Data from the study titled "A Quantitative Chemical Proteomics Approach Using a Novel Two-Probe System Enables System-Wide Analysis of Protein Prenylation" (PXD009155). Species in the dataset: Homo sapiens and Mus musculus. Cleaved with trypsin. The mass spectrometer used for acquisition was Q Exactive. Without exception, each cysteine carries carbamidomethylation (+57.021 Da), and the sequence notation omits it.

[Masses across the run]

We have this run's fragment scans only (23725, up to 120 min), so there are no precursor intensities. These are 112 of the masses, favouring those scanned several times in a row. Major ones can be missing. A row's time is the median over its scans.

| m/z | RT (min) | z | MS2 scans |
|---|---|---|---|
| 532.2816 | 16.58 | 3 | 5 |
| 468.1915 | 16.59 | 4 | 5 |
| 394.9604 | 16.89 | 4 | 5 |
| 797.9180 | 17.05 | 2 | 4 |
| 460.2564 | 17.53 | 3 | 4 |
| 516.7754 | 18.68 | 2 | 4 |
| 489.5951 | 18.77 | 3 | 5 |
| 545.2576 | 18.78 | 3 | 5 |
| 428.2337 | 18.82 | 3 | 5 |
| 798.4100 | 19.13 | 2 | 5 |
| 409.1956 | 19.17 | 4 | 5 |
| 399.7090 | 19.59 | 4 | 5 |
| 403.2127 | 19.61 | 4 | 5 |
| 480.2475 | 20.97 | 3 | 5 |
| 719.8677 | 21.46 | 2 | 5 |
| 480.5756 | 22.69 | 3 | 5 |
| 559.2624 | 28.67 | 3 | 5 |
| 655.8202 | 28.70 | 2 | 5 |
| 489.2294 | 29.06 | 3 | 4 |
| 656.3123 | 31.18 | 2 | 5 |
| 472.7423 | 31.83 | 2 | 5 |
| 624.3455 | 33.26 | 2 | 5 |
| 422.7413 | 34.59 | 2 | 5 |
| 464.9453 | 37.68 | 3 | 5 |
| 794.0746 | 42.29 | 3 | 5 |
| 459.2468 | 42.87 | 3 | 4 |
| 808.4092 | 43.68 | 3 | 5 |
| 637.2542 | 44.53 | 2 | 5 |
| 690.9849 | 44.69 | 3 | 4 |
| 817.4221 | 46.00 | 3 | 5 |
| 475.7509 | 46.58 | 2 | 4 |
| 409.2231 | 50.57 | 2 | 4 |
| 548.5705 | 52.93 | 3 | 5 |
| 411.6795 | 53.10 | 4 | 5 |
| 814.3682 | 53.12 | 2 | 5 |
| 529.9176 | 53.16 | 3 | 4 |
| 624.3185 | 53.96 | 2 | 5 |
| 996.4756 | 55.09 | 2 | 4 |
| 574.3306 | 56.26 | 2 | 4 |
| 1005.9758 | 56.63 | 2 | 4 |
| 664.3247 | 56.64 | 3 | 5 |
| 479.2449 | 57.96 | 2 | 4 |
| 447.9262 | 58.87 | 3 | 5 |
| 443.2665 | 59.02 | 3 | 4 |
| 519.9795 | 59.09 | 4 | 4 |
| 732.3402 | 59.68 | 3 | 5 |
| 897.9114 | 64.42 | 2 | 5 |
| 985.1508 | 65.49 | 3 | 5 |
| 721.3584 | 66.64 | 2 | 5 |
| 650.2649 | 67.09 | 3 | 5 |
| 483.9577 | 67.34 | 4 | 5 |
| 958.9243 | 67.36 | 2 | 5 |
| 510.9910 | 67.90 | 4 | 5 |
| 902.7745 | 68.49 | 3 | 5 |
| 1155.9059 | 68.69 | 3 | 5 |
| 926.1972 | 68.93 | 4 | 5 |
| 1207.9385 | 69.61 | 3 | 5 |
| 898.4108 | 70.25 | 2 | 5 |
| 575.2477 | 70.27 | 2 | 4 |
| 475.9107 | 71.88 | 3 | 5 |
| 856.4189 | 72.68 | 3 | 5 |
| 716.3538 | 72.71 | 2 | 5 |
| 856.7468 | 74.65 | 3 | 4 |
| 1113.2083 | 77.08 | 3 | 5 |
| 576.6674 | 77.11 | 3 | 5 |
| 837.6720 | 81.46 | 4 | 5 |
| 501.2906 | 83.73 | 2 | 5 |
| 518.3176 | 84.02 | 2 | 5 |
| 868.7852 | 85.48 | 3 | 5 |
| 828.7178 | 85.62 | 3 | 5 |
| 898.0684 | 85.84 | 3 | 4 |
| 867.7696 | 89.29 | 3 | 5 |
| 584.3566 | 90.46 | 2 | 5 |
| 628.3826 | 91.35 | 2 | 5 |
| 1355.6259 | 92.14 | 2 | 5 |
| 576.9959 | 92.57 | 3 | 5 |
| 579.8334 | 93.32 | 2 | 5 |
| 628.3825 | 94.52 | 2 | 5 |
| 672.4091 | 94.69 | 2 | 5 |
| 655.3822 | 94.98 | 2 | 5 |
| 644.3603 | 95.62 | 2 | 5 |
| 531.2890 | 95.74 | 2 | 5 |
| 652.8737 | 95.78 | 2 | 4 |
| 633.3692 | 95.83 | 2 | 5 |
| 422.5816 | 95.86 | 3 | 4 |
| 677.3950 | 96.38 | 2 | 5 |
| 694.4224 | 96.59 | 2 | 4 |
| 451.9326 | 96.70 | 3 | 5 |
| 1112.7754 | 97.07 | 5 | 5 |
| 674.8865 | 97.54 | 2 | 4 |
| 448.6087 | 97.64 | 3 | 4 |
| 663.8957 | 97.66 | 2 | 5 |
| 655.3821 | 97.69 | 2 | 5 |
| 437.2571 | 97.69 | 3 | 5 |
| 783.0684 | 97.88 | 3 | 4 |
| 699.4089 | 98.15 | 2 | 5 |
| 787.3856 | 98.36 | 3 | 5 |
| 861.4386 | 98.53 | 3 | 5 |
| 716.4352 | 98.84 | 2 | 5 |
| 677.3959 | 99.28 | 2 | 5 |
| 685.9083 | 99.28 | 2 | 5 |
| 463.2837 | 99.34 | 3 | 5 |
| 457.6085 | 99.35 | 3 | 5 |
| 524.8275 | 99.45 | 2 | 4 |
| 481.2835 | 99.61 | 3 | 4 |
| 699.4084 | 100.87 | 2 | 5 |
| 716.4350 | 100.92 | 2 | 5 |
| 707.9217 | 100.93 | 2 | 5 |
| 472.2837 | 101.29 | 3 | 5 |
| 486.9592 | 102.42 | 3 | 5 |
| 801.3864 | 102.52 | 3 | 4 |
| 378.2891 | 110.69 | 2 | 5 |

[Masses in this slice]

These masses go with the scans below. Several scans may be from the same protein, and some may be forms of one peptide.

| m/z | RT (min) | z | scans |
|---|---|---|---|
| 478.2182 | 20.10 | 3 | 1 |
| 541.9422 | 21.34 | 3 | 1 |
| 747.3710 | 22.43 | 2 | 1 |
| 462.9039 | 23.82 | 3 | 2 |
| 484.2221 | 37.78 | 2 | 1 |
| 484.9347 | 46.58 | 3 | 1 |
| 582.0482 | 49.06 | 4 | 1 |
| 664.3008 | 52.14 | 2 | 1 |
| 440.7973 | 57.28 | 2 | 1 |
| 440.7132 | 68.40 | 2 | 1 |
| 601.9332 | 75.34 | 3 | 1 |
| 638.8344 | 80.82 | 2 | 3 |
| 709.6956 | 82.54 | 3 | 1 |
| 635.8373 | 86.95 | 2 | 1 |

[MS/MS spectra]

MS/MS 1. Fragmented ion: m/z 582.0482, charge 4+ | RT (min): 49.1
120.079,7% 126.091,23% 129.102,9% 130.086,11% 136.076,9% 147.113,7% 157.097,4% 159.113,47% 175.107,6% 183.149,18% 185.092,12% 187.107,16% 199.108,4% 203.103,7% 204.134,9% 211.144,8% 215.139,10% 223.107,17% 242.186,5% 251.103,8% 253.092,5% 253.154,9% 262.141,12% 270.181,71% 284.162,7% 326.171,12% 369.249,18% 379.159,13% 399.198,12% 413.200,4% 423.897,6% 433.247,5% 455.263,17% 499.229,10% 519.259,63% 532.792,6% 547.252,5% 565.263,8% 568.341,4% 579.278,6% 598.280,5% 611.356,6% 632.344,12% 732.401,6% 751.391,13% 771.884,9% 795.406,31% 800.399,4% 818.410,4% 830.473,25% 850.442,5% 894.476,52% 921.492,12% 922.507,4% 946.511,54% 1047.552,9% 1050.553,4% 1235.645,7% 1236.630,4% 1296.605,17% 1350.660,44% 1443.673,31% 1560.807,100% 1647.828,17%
Likeliest peptide: SVSYQLSPLDSTTPHTLVHDK
Probability: 99%
Other possibilities: -
From: Protein phosphatase 1 regulatory subunit 16A (PPP1R16A, Q96I34)
Peak labels:
1560.807,y14
946.511,y8
159.113,a2
1350.660,y12
1647.828,y15
187.107,b2
379.159,internal SYQ
326.171,internal PLD
399.198,y3
262.141,y2
130.086,y1-NH3
136.076,immonium Y
129.102,y1-H2O
1047.552,y9
565.263,b5
147.113,y1
1235.645,y11
611.356,y5
547.252,b5-H2O
413.200,internal SPLD

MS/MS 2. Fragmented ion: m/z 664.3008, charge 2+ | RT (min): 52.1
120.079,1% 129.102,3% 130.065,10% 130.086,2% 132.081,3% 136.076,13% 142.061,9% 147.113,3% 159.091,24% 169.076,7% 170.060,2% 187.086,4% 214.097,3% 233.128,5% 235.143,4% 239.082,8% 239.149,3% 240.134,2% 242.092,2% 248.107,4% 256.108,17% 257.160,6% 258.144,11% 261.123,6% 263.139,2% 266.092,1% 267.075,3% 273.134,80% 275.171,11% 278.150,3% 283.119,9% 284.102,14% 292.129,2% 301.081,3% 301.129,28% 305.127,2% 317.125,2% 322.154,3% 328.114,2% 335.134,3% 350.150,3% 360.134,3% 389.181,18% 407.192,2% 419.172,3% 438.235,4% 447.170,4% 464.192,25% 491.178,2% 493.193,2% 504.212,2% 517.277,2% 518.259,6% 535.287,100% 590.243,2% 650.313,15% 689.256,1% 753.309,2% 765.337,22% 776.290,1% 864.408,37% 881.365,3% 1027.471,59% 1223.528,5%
Likeliest peptide: NWYVDDPYQK
Probability: 99%
Other possibilities: -
From: Large ribosomal subunit protein bL35m (MRPL35, Q9NZE8)
Peak labels:
535.287,y4
273.134,a2
1027.471,y8
864.408,y7
301.129,b2
464.192,b3
159.091,immonium W
765.337,y6
389.181,internal PYQ
650.313,y5
284.102,b2-NH3
136.076,immonium Y
258.144,y2-NH3
275.171,y2
283.119,b2-H2O
257.160,y2-H2O
261.123,internal PY
518.259,y4-NH3
233.128,internal PY-CO
438.235,y3
235.143,internal YV-CO
447.170,b3-NH3
147.113,y1
322.154,internal WY-CO
129.102,y1-H2O
350.150,internal WY
263.139,internal YV
493.193,internal YVDD
130.086,y1-NH3
517.277,y4-H2O
328.114,internal DDP
491.178,internal DDPY
292.129,internal YQ
776.290,b6-NH3

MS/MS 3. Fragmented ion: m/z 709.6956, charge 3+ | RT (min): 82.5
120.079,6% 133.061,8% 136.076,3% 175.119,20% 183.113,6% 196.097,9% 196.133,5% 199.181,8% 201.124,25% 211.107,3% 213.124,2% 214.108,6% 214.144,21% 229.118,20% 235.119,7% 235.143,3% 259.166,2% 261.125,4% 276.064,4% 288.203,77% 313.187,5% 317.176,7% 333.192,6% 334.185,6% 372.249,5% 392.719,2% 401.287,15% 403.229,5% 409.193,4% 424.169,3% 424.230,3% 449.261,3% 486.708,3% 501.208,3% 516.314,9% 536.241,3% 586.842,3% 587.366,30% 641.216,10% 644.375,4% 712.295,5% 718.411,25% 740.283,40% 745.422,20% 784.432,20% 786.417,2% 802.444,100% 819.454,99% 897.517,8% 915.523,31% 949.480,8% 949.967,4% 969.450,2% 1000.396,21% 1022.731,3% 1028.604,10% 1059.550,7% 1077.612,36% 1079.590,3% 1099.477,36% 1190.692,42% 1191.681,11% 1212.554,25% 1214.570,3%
Likeliest peptide: DCMPHVPYVLIGTQIDLR
Probability: 99%
Other possibilities: -
From: Rho-related GTP-binding protein RhoJ (RHOJ, Q9H4E5)
Peak labels:
802.444,y7
288.203,y2
740.283,b6
1099.477,b9
915.523,y8
1212.554,b10
201.124,internal ID-CO
1000.396,b8
784.432,y7-H2O
229.118,internal ID
175.119,y1
745.422,y6
641.216,b5
1028.604,y9
516.314,y4
897.517,y8-H2O
235.119,internal PH
334.185,internal PHV
403.229,y3
712.295,a6
276.064,b2
261.125,internal PY
644.375,y5
136.076,immonium Y
449.261,y8-H2O(2+)
392.719,y7-H2O(2+)

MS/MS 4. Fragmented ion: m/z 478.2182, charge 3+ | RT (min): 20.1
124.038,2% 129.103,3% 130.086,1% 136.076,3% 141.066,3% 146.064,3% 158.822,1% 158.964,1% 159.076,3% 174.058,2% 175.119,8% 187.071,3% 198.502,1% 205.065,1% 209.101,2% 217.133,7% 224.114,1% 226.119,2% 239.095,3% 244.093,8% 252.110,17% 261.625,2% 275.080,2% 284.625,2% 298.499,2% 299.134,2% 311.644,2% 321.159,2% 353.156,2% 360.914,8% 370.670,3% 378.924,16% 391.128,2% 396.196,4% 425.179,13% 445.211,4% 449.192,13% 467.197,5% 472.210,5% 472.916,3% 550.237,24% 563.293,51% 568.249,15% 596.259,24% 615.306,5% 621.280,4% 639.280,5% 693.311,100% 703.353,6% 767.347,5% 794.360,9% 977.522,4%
Likeliest peptide: HNTNTATPFCNR
Probability: 99%
Other possibilities: -
From: EH domain-binding protein 1 (EHBP1, Q8NDI1)
Peak labels:
693.311,y5
596.259,y4
550.237,b5-H2O
252.110,b2
568.249,b5
449.192,y3
794.360,y6
175.119,y1
467.197,b4
472.210,precursor-H2O(3+)
639.280,b6
621.280,b6-H2O
370.670,b7(2+)
353.156,b3
275.080,internal CN
284.625,b5(2+)
224.114,a2

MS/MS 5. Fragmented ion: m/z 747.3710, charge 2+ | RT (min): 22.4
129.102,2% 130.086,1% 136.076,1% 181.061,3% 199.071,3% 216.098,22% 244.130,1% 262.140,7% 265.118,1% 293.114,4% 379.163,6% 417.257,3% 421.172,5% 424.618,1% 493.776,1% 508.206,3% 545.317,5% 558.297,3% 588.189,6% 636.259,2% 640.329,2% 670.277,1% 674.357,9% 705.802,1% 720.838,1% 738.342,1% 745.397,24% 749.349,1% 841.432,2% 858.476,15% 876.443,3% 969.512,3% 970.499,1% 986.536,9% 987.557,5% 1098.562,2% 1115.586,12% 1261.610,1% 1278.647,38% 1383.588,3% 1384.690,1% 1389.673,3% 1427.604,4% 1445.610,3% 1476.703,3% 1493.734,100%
Likeliest peptide: SQYEQLAEQNRK
Probability: 99%
Other possibilities: -
From: Keratin, type I cytoskeletal 10 (KRT10, P13645) (or a close relative), a common contaminant
Peak labels:
1493.734,precursor
1278.647,y10
745.397,y6
216.098,b2
858.476,y7
1115.586,y9
986.536,y8
674.357,y5
379.163,b3
545.317,y4
421.172,internal QYE
293.114,internal YE
508.206,b4
969.512,y8-NH3
417.257,y3
558.297,y9(2+)
199.071,b2-NH3
1389.673,y11-NH3
1098.562,y9-NH3
636.259,b5
129.102,y1-H2O
136.076,immonium Y
1261.610,y10-NH3
749.349,b6
265.118,internal YE-CO
130.086,y1-NH3
493.776,y8(2+)

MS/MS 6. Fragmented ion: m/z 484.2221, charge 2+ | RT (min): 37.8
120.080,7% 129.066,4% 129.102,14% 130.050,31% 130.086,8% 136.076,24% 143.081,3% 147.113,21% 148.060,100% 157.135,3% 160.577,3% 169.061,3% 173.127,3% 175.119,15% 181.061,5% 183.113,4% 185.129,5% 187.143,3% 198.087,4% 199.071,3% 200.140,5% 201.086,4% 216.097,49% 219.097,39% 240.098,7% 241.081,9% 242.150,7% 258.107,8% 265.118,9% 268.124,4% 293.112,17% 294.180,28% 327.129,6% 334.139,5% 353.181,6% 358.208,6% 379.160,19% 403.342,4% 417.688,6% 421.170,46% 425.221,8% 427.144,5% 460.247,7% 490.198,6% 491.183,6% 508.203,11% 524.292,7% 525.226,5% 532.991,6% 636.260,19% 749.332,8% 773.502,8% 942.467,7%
Compared with scan 5, this peptide measures about 526.30 Da lighter. Shared peaks include that scan's b2, b3, b4 and b5. Shifted by that mass: that scan's y5 to 148.060 (y1 here), y6 to 219.097 (y2 here).
Likeliest peptide: SQYEQLAE
Probability: 99%
Other possibilities: -
From: Keratin, type I cytoskeletal 10 (KRT10, P13645) (or a close relative), a common contaminant
Peak labels:
148.060,y1
216.097,b2
421.170,internal QYE
219.097,y2
130.050,y1-H2O
136.076,immonium Y
636.260,b5
379.160,b3
293.112,internal YE
508.203,b4
265.118,internal YE-CO
258.107,internal EQ
242.150,internal QL
240.098,internal EQ-H2O
185.129,internal LA
198.087,b2-H2O
201.086,y2-H2O
199.071,b2-NH3
157.135,internal LA-CO

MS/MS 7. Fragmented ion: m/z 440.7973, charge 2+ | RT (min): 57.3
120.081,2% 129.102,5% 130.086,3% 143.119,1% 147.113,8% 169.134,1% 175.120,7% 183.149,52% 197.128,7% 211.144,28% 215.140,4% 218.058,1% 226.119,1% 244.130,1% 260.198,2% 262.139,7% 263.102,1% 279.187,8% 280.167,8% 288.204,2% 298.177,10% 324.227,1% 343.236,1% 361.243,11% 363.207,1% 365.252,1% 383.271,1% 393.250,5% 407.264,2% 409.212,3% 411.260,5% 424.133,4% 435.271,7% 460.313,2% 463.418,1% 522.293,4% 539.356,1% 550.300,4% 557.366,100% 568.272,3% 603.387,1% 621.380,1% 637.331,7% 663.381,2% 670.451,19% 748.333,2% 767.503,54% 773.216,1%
Likeliest peptide: LPLPVTIK
Probability: 99%
Other possibilities: -
From: Ras-related protein Rab-40C (RAB40C, Q96S21)
Peak labels:
557.366,y5
767.503,y7
183.149,a2
211.144,b2
670.451,y6
361.243,y3
298.177,internal PVT
280.167,internal PVT-H2O
147.113,y1
279.187,y5(2+)
197.128,internal PV
411.260,internal LPVT
129.102,y1-H2O
215.140,internal TI
130.086,y1-NH3
260.198,y2
460.313,y4
407.264,internal PLPV
169.134,internal PV-CO
539.356,y5-H2O
603.387,b6-H2O
343.236,y3-H2O
324.227,b3

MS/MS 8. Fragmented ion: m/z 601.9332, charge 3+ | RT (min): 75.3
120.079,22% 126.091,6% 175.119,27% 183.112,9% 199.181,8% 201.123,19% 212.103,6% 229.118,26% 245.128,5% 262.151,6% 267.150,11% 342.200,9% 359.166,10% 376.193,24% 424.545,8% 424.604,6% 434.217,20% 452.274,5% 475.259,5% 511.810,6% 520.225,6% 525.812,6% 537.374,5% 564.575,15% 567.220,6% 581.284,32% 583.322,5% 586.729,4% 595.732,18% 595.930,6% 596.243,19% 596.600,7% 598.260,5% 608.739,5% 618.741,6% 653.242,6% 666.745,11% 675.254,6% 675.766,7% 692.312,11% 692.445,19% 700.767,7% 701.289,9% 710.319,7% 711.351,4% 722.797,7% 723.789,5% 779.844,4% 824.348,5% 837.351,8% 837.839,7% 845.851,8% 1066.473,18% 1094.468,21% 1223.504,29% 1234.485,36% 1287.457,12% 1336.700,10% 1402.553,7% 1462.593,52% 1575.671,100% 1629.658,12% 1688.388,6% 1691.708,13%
Likeliest peptide: LDILDTAGQEEFGAMR + a calcium ion in place of two protons (+37.947 Da) (site open)
Probability: 90%
Other possibilities: -
From: Ras-related protein R-Ras2 (RRAS2, P62070) (or a close relative)
Peak labels:
1575.671,y14
1462.593,y13
1234.485,y11
581.284,y5
1223.504,b11
175.119,y1
229.118,b2
120.079,immonium F
1094.468,b10
434.217,y4
201.123,a2
1066.473,a10
1629.658,b15
666.745,y12-NH3(2+)
692.312,y6-H2O
342.200,b3
845.851,y15(2+)
837.351,y15-NH3(2+)
722.797,y13-H2O(2+)
710.319,y6
675.254,y12(2+)
567.220,y10(2+)
595.930,precursor-H2O(3+)
608.739,y11-H2O(2+)

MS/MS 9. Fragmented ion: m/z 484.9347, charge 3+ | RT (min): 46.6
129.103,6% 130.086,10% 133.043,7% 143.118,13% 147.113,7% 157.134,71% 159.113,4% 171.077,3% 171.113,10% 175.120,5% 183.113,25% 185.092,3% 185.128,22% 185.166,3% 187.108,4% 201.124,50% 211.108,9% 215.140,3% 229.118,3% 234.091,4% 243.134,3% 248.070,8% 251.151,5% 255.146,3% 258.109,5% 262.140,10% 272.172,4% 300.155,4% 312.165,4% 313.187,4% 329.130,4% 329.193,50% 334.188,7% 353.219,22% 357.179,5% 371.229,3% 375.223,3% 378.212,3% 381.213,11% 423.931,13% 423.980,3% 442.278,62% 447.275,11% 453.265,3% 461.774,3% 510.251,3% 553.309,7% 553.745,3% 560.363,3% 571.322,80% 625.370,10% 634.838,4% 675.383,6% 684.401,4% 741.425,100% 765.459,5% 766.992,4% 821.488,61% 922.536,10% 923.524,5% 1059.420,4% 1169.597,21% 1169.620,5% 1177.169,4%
Likeliest peptide: AIVSCTPVHLIDK
Probability: 99%
Other possibilities: -
From: Ras-related protein Rab-40C (RAB40C, Q96S21)
Peak labels:
157.134,a2
821.488,y7
353.219,b4-H2O
185.128,b2
1169.597,y10
447.275,internal PVHL
922.536,y8
262.140,y2
625.370,y5
130.086,y1-NH3
334.188,internal PVH
147.113,y1
133.043,immonium C(cam)
129.103,y1-H2O
675.383,internal PVHLID
634.838,y11(2+)
313.187,y5(2+)
375.223,y3
371.229,b4
461.774,y8(2+)

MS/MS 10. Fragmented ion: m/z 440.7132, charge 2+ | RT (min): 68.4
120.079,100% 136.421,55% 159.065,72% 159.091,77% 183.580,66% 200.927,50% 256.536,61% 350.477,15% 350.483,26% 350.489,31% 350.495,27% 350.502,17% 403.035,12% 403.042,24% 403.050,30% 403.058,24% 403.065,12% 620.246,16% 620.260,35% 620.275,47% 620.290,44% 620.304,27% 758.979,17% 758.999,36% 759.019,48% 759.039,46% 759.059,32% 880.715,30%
Likeliest peptide: unassigned

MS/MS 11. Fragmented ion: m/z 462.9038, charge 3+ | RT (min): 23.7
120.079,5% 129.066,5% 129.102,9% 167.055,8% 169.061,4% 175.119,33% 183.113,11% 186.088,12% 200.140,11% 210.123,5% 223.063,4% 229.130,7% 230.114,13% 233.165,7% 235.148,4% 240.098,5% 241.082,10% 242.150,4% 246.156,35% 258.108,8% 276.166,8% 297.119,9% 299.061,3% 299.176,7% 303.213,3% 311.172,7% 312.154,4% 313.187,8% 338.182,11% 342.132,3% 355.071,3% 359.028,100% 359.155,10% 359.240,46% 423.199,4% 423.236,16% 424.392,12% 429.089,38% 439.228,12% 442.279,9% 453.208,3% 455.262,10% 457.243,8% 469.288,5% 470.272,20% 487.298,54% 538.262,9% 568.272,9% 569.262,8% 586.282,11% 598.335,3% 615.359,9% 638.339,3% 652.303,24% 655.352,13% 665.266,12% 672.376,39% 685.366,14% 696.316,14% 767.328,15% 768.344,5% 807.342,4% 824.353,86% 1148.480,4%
Likeliest peptide: QVTQEEGQQLAR
Probability: 99%
Other possibilities: -
From: Ras-related protein R-Ras2 (RRAS2, P62070)
Peak labels:
487.298,y4
359.240,y3
672.376,y6
246.156,y2
175.119,y1
470.272,y4-NH3
655.352,y6-NH3
439.228,b4-H2O
200.140,a2
586.282,b5
359.155,internal TQE
568.272,b5-H2O
615.359,y5
569.262,b5-NH3
457.243,b4
313.187,internal QLA
229.130,y2-NH3
311.172,b3-H2O
210.123,b2-H2O
469.288,y4-H2O
312.154,b3-NH3
598.335,y5-NH3

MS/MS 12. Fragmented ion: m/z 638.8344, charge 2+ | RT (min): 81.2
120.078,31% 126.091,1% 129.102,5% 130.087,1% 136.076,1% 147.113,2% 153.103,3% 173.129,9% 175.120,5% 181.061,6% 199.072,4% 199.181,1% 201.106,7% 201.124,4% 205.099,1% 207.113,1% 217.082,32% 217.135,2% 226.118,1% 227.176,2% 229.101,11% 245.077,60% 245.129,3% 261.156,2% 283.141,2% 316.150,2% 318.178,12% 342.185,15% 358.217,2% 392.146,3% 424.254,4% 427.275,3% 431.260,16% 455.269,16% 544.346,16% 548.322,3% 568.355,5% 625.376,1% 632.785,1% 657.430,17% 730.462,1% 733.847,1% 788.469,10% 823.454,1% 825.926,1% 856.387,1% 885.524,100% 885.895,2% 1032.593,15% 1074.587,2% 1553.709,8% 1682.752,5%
Likeliest peptide: DEFPMILIGNK
Probability: 99%
Other possibilities: -
From: Ras-related protein R-Ras2 (RRAS2, P62070)
Peak labels:
885.524,y8
245.077,b2
217.082,a2
657.430,y6
431.260,y4
455.269,internal PMIL
544.346,y5
1032.593,y9
342.185,internal PMI
318.178,y3
229.101,internal PM
788.469,y7
201.106,internal PM-CO
129.102,y1-H2O
568.355,internal PMILI
392.146,b3
245.129,internal FP
217.135,internal FP-CO
358.217,internal MIL
147.113,y1
227.176,internal IL
261.156,y2
199.181,internal IL-CO
625.376,internal PMILIG
130.087,y1-NH3

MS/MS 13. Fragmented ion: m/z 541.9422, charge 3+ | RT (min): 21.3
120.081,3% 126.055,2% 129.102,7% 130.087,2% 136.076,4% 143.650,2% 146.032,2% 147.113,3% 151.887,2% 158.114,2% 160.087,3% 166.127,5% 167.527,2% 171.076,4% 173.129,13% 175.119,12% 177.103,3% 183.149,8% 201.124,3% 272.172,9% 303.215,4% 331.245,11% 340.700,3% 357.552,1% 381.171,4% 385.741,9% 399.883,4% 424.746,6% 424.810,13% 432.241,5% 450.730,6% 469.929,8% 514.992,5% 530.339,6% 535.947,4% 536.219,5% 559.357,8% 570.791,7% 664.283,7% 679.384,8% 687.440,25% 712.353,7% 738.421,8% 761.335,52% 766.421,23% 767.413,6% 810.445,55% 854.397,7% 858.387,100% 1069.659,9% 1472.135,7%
Likeliest peptide: SIRPPQSPPQNCSR
Probability: 90%
Other possibilities: -
From: Ras-related protein Rab-40C (RAB40C, Q96S21)
Peak labels:
858.387,y7
761.335,y6
766.421,b7
173.129,a2
175.119,y1
679.384,b6
738.421,a7
664.283,y5
712.353,y12(2+)
536.219,y4
432.241,b8(2+)
381.171,y6(2+)
201.124,b2

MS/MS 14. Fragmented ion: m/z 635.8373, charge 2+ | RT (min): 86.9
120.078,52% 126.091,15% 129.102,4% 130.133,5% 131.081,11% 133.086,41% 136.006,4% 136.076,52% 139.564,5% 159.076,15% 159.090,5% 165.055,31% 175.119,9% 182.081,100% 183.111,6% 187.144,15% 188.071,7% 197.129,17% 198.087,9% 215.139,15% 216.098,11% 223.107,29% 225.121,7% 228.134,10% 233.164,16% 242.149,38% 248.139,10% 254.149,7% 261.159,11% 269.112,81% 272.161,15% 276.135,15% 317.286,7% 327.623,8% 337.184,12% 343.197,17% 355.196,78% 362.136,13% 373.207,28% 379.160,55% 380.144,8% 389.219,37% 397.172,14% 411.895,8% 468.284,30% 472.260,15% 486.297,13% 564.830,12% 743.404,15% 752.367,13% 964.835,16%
Likeliest peptide: SALTIQFIQSY
Probability: 99%
Other possibilities: -
From: Ras-related protein R-Ras2 (RRAS2, P62070) (or a close relative)
Peak labels:
182.081,y1
269.112,y2
355.196,b4-H2O
379.160,y3-H2O
136.076,immonium Y
242.149,internal IQ
389.219,internal IQF
468.284,b5-H2O
373.207,b4
343.197,internal TIQ
197.129,internal LT-H2O
233.164,internal FI-CO
215.139,internal LT
159.076,b2
743.404,b7-H2O
187.144,internal LT-CO
276.135,internal QF
272.161,b3
397.172,y3
486.297,b5
261.159,internal FI
131.081,a2
216.098,internal QS
248.139,internal QF-CO
198.087,internal QS-H2O
380.144,y3-NH3
254.149,b3-H2O

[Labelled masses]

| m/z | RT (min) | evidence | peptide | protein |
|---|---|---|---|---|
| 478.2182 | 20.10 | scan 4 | HNTNTATPFCNR | EHBP1 |
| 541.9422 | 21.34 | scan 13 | SIRPPQSPPQNCSR | RAB40C |
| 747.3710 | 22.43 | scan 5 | SQYEQLAEQNRK | KRT10 (or a close relative), a contaminant |
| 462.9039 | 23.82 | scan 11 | QVTQEEGQQLAR | RRAS2 |
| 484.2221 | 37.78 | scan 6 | SQYEQLAE | KRT10 (or a close relative), a contaminant |
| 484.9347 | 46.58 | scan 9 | AIVSCTPVHLIDK | RAB40C |
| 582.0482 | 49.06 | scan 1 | SVSYQLSPLDSTTPHTLVHDK | PPP1R16A |
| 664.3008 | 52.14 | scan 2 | NWYVDDPYQK | MRPL35 |
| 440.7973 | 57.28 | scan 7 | LPLPVTIK | RAB40C |
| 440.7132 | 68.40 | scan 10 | no label | - |
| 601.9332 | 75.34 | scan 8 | LDILDTAGQEEFGAMR plus a calcium ion in place of two protons (+37.947 Da), site not determined | RRAS2 (or a close relative) |
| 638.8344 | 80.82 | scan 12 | DEFPMILIGNK | RRAS2 |
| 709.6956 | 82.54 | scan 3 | DCMPHVPYVLIGTQIDLR | RHOJ |
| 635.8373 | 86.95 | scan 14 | SALTIQFIQSY | RRAS2 (or a close relative) |

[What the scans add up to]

- Scans 5 and 6: 2 peptides of Keratin, type I cytoskeletal 10 (KRT10, P13645), a common contaminant. These scans cover residues 323-334 of its 584 residues.
- Scans 7, 9 and 13: 3 peptides of Ras-related protein Rab-40C (RAB40C, Q96S21). These scans cover residues 199-219 and 262-275 of its 281 residues.
- Scans 8, 11, 12 and 14: 4 peptides of Ras-related protein R-Ras2 (RRAS2, P62070). These scans cover residues 28-38, 64-79, 118-128 and 136-147 of its 204 residues. 2 of the peptides could also come from a close relative.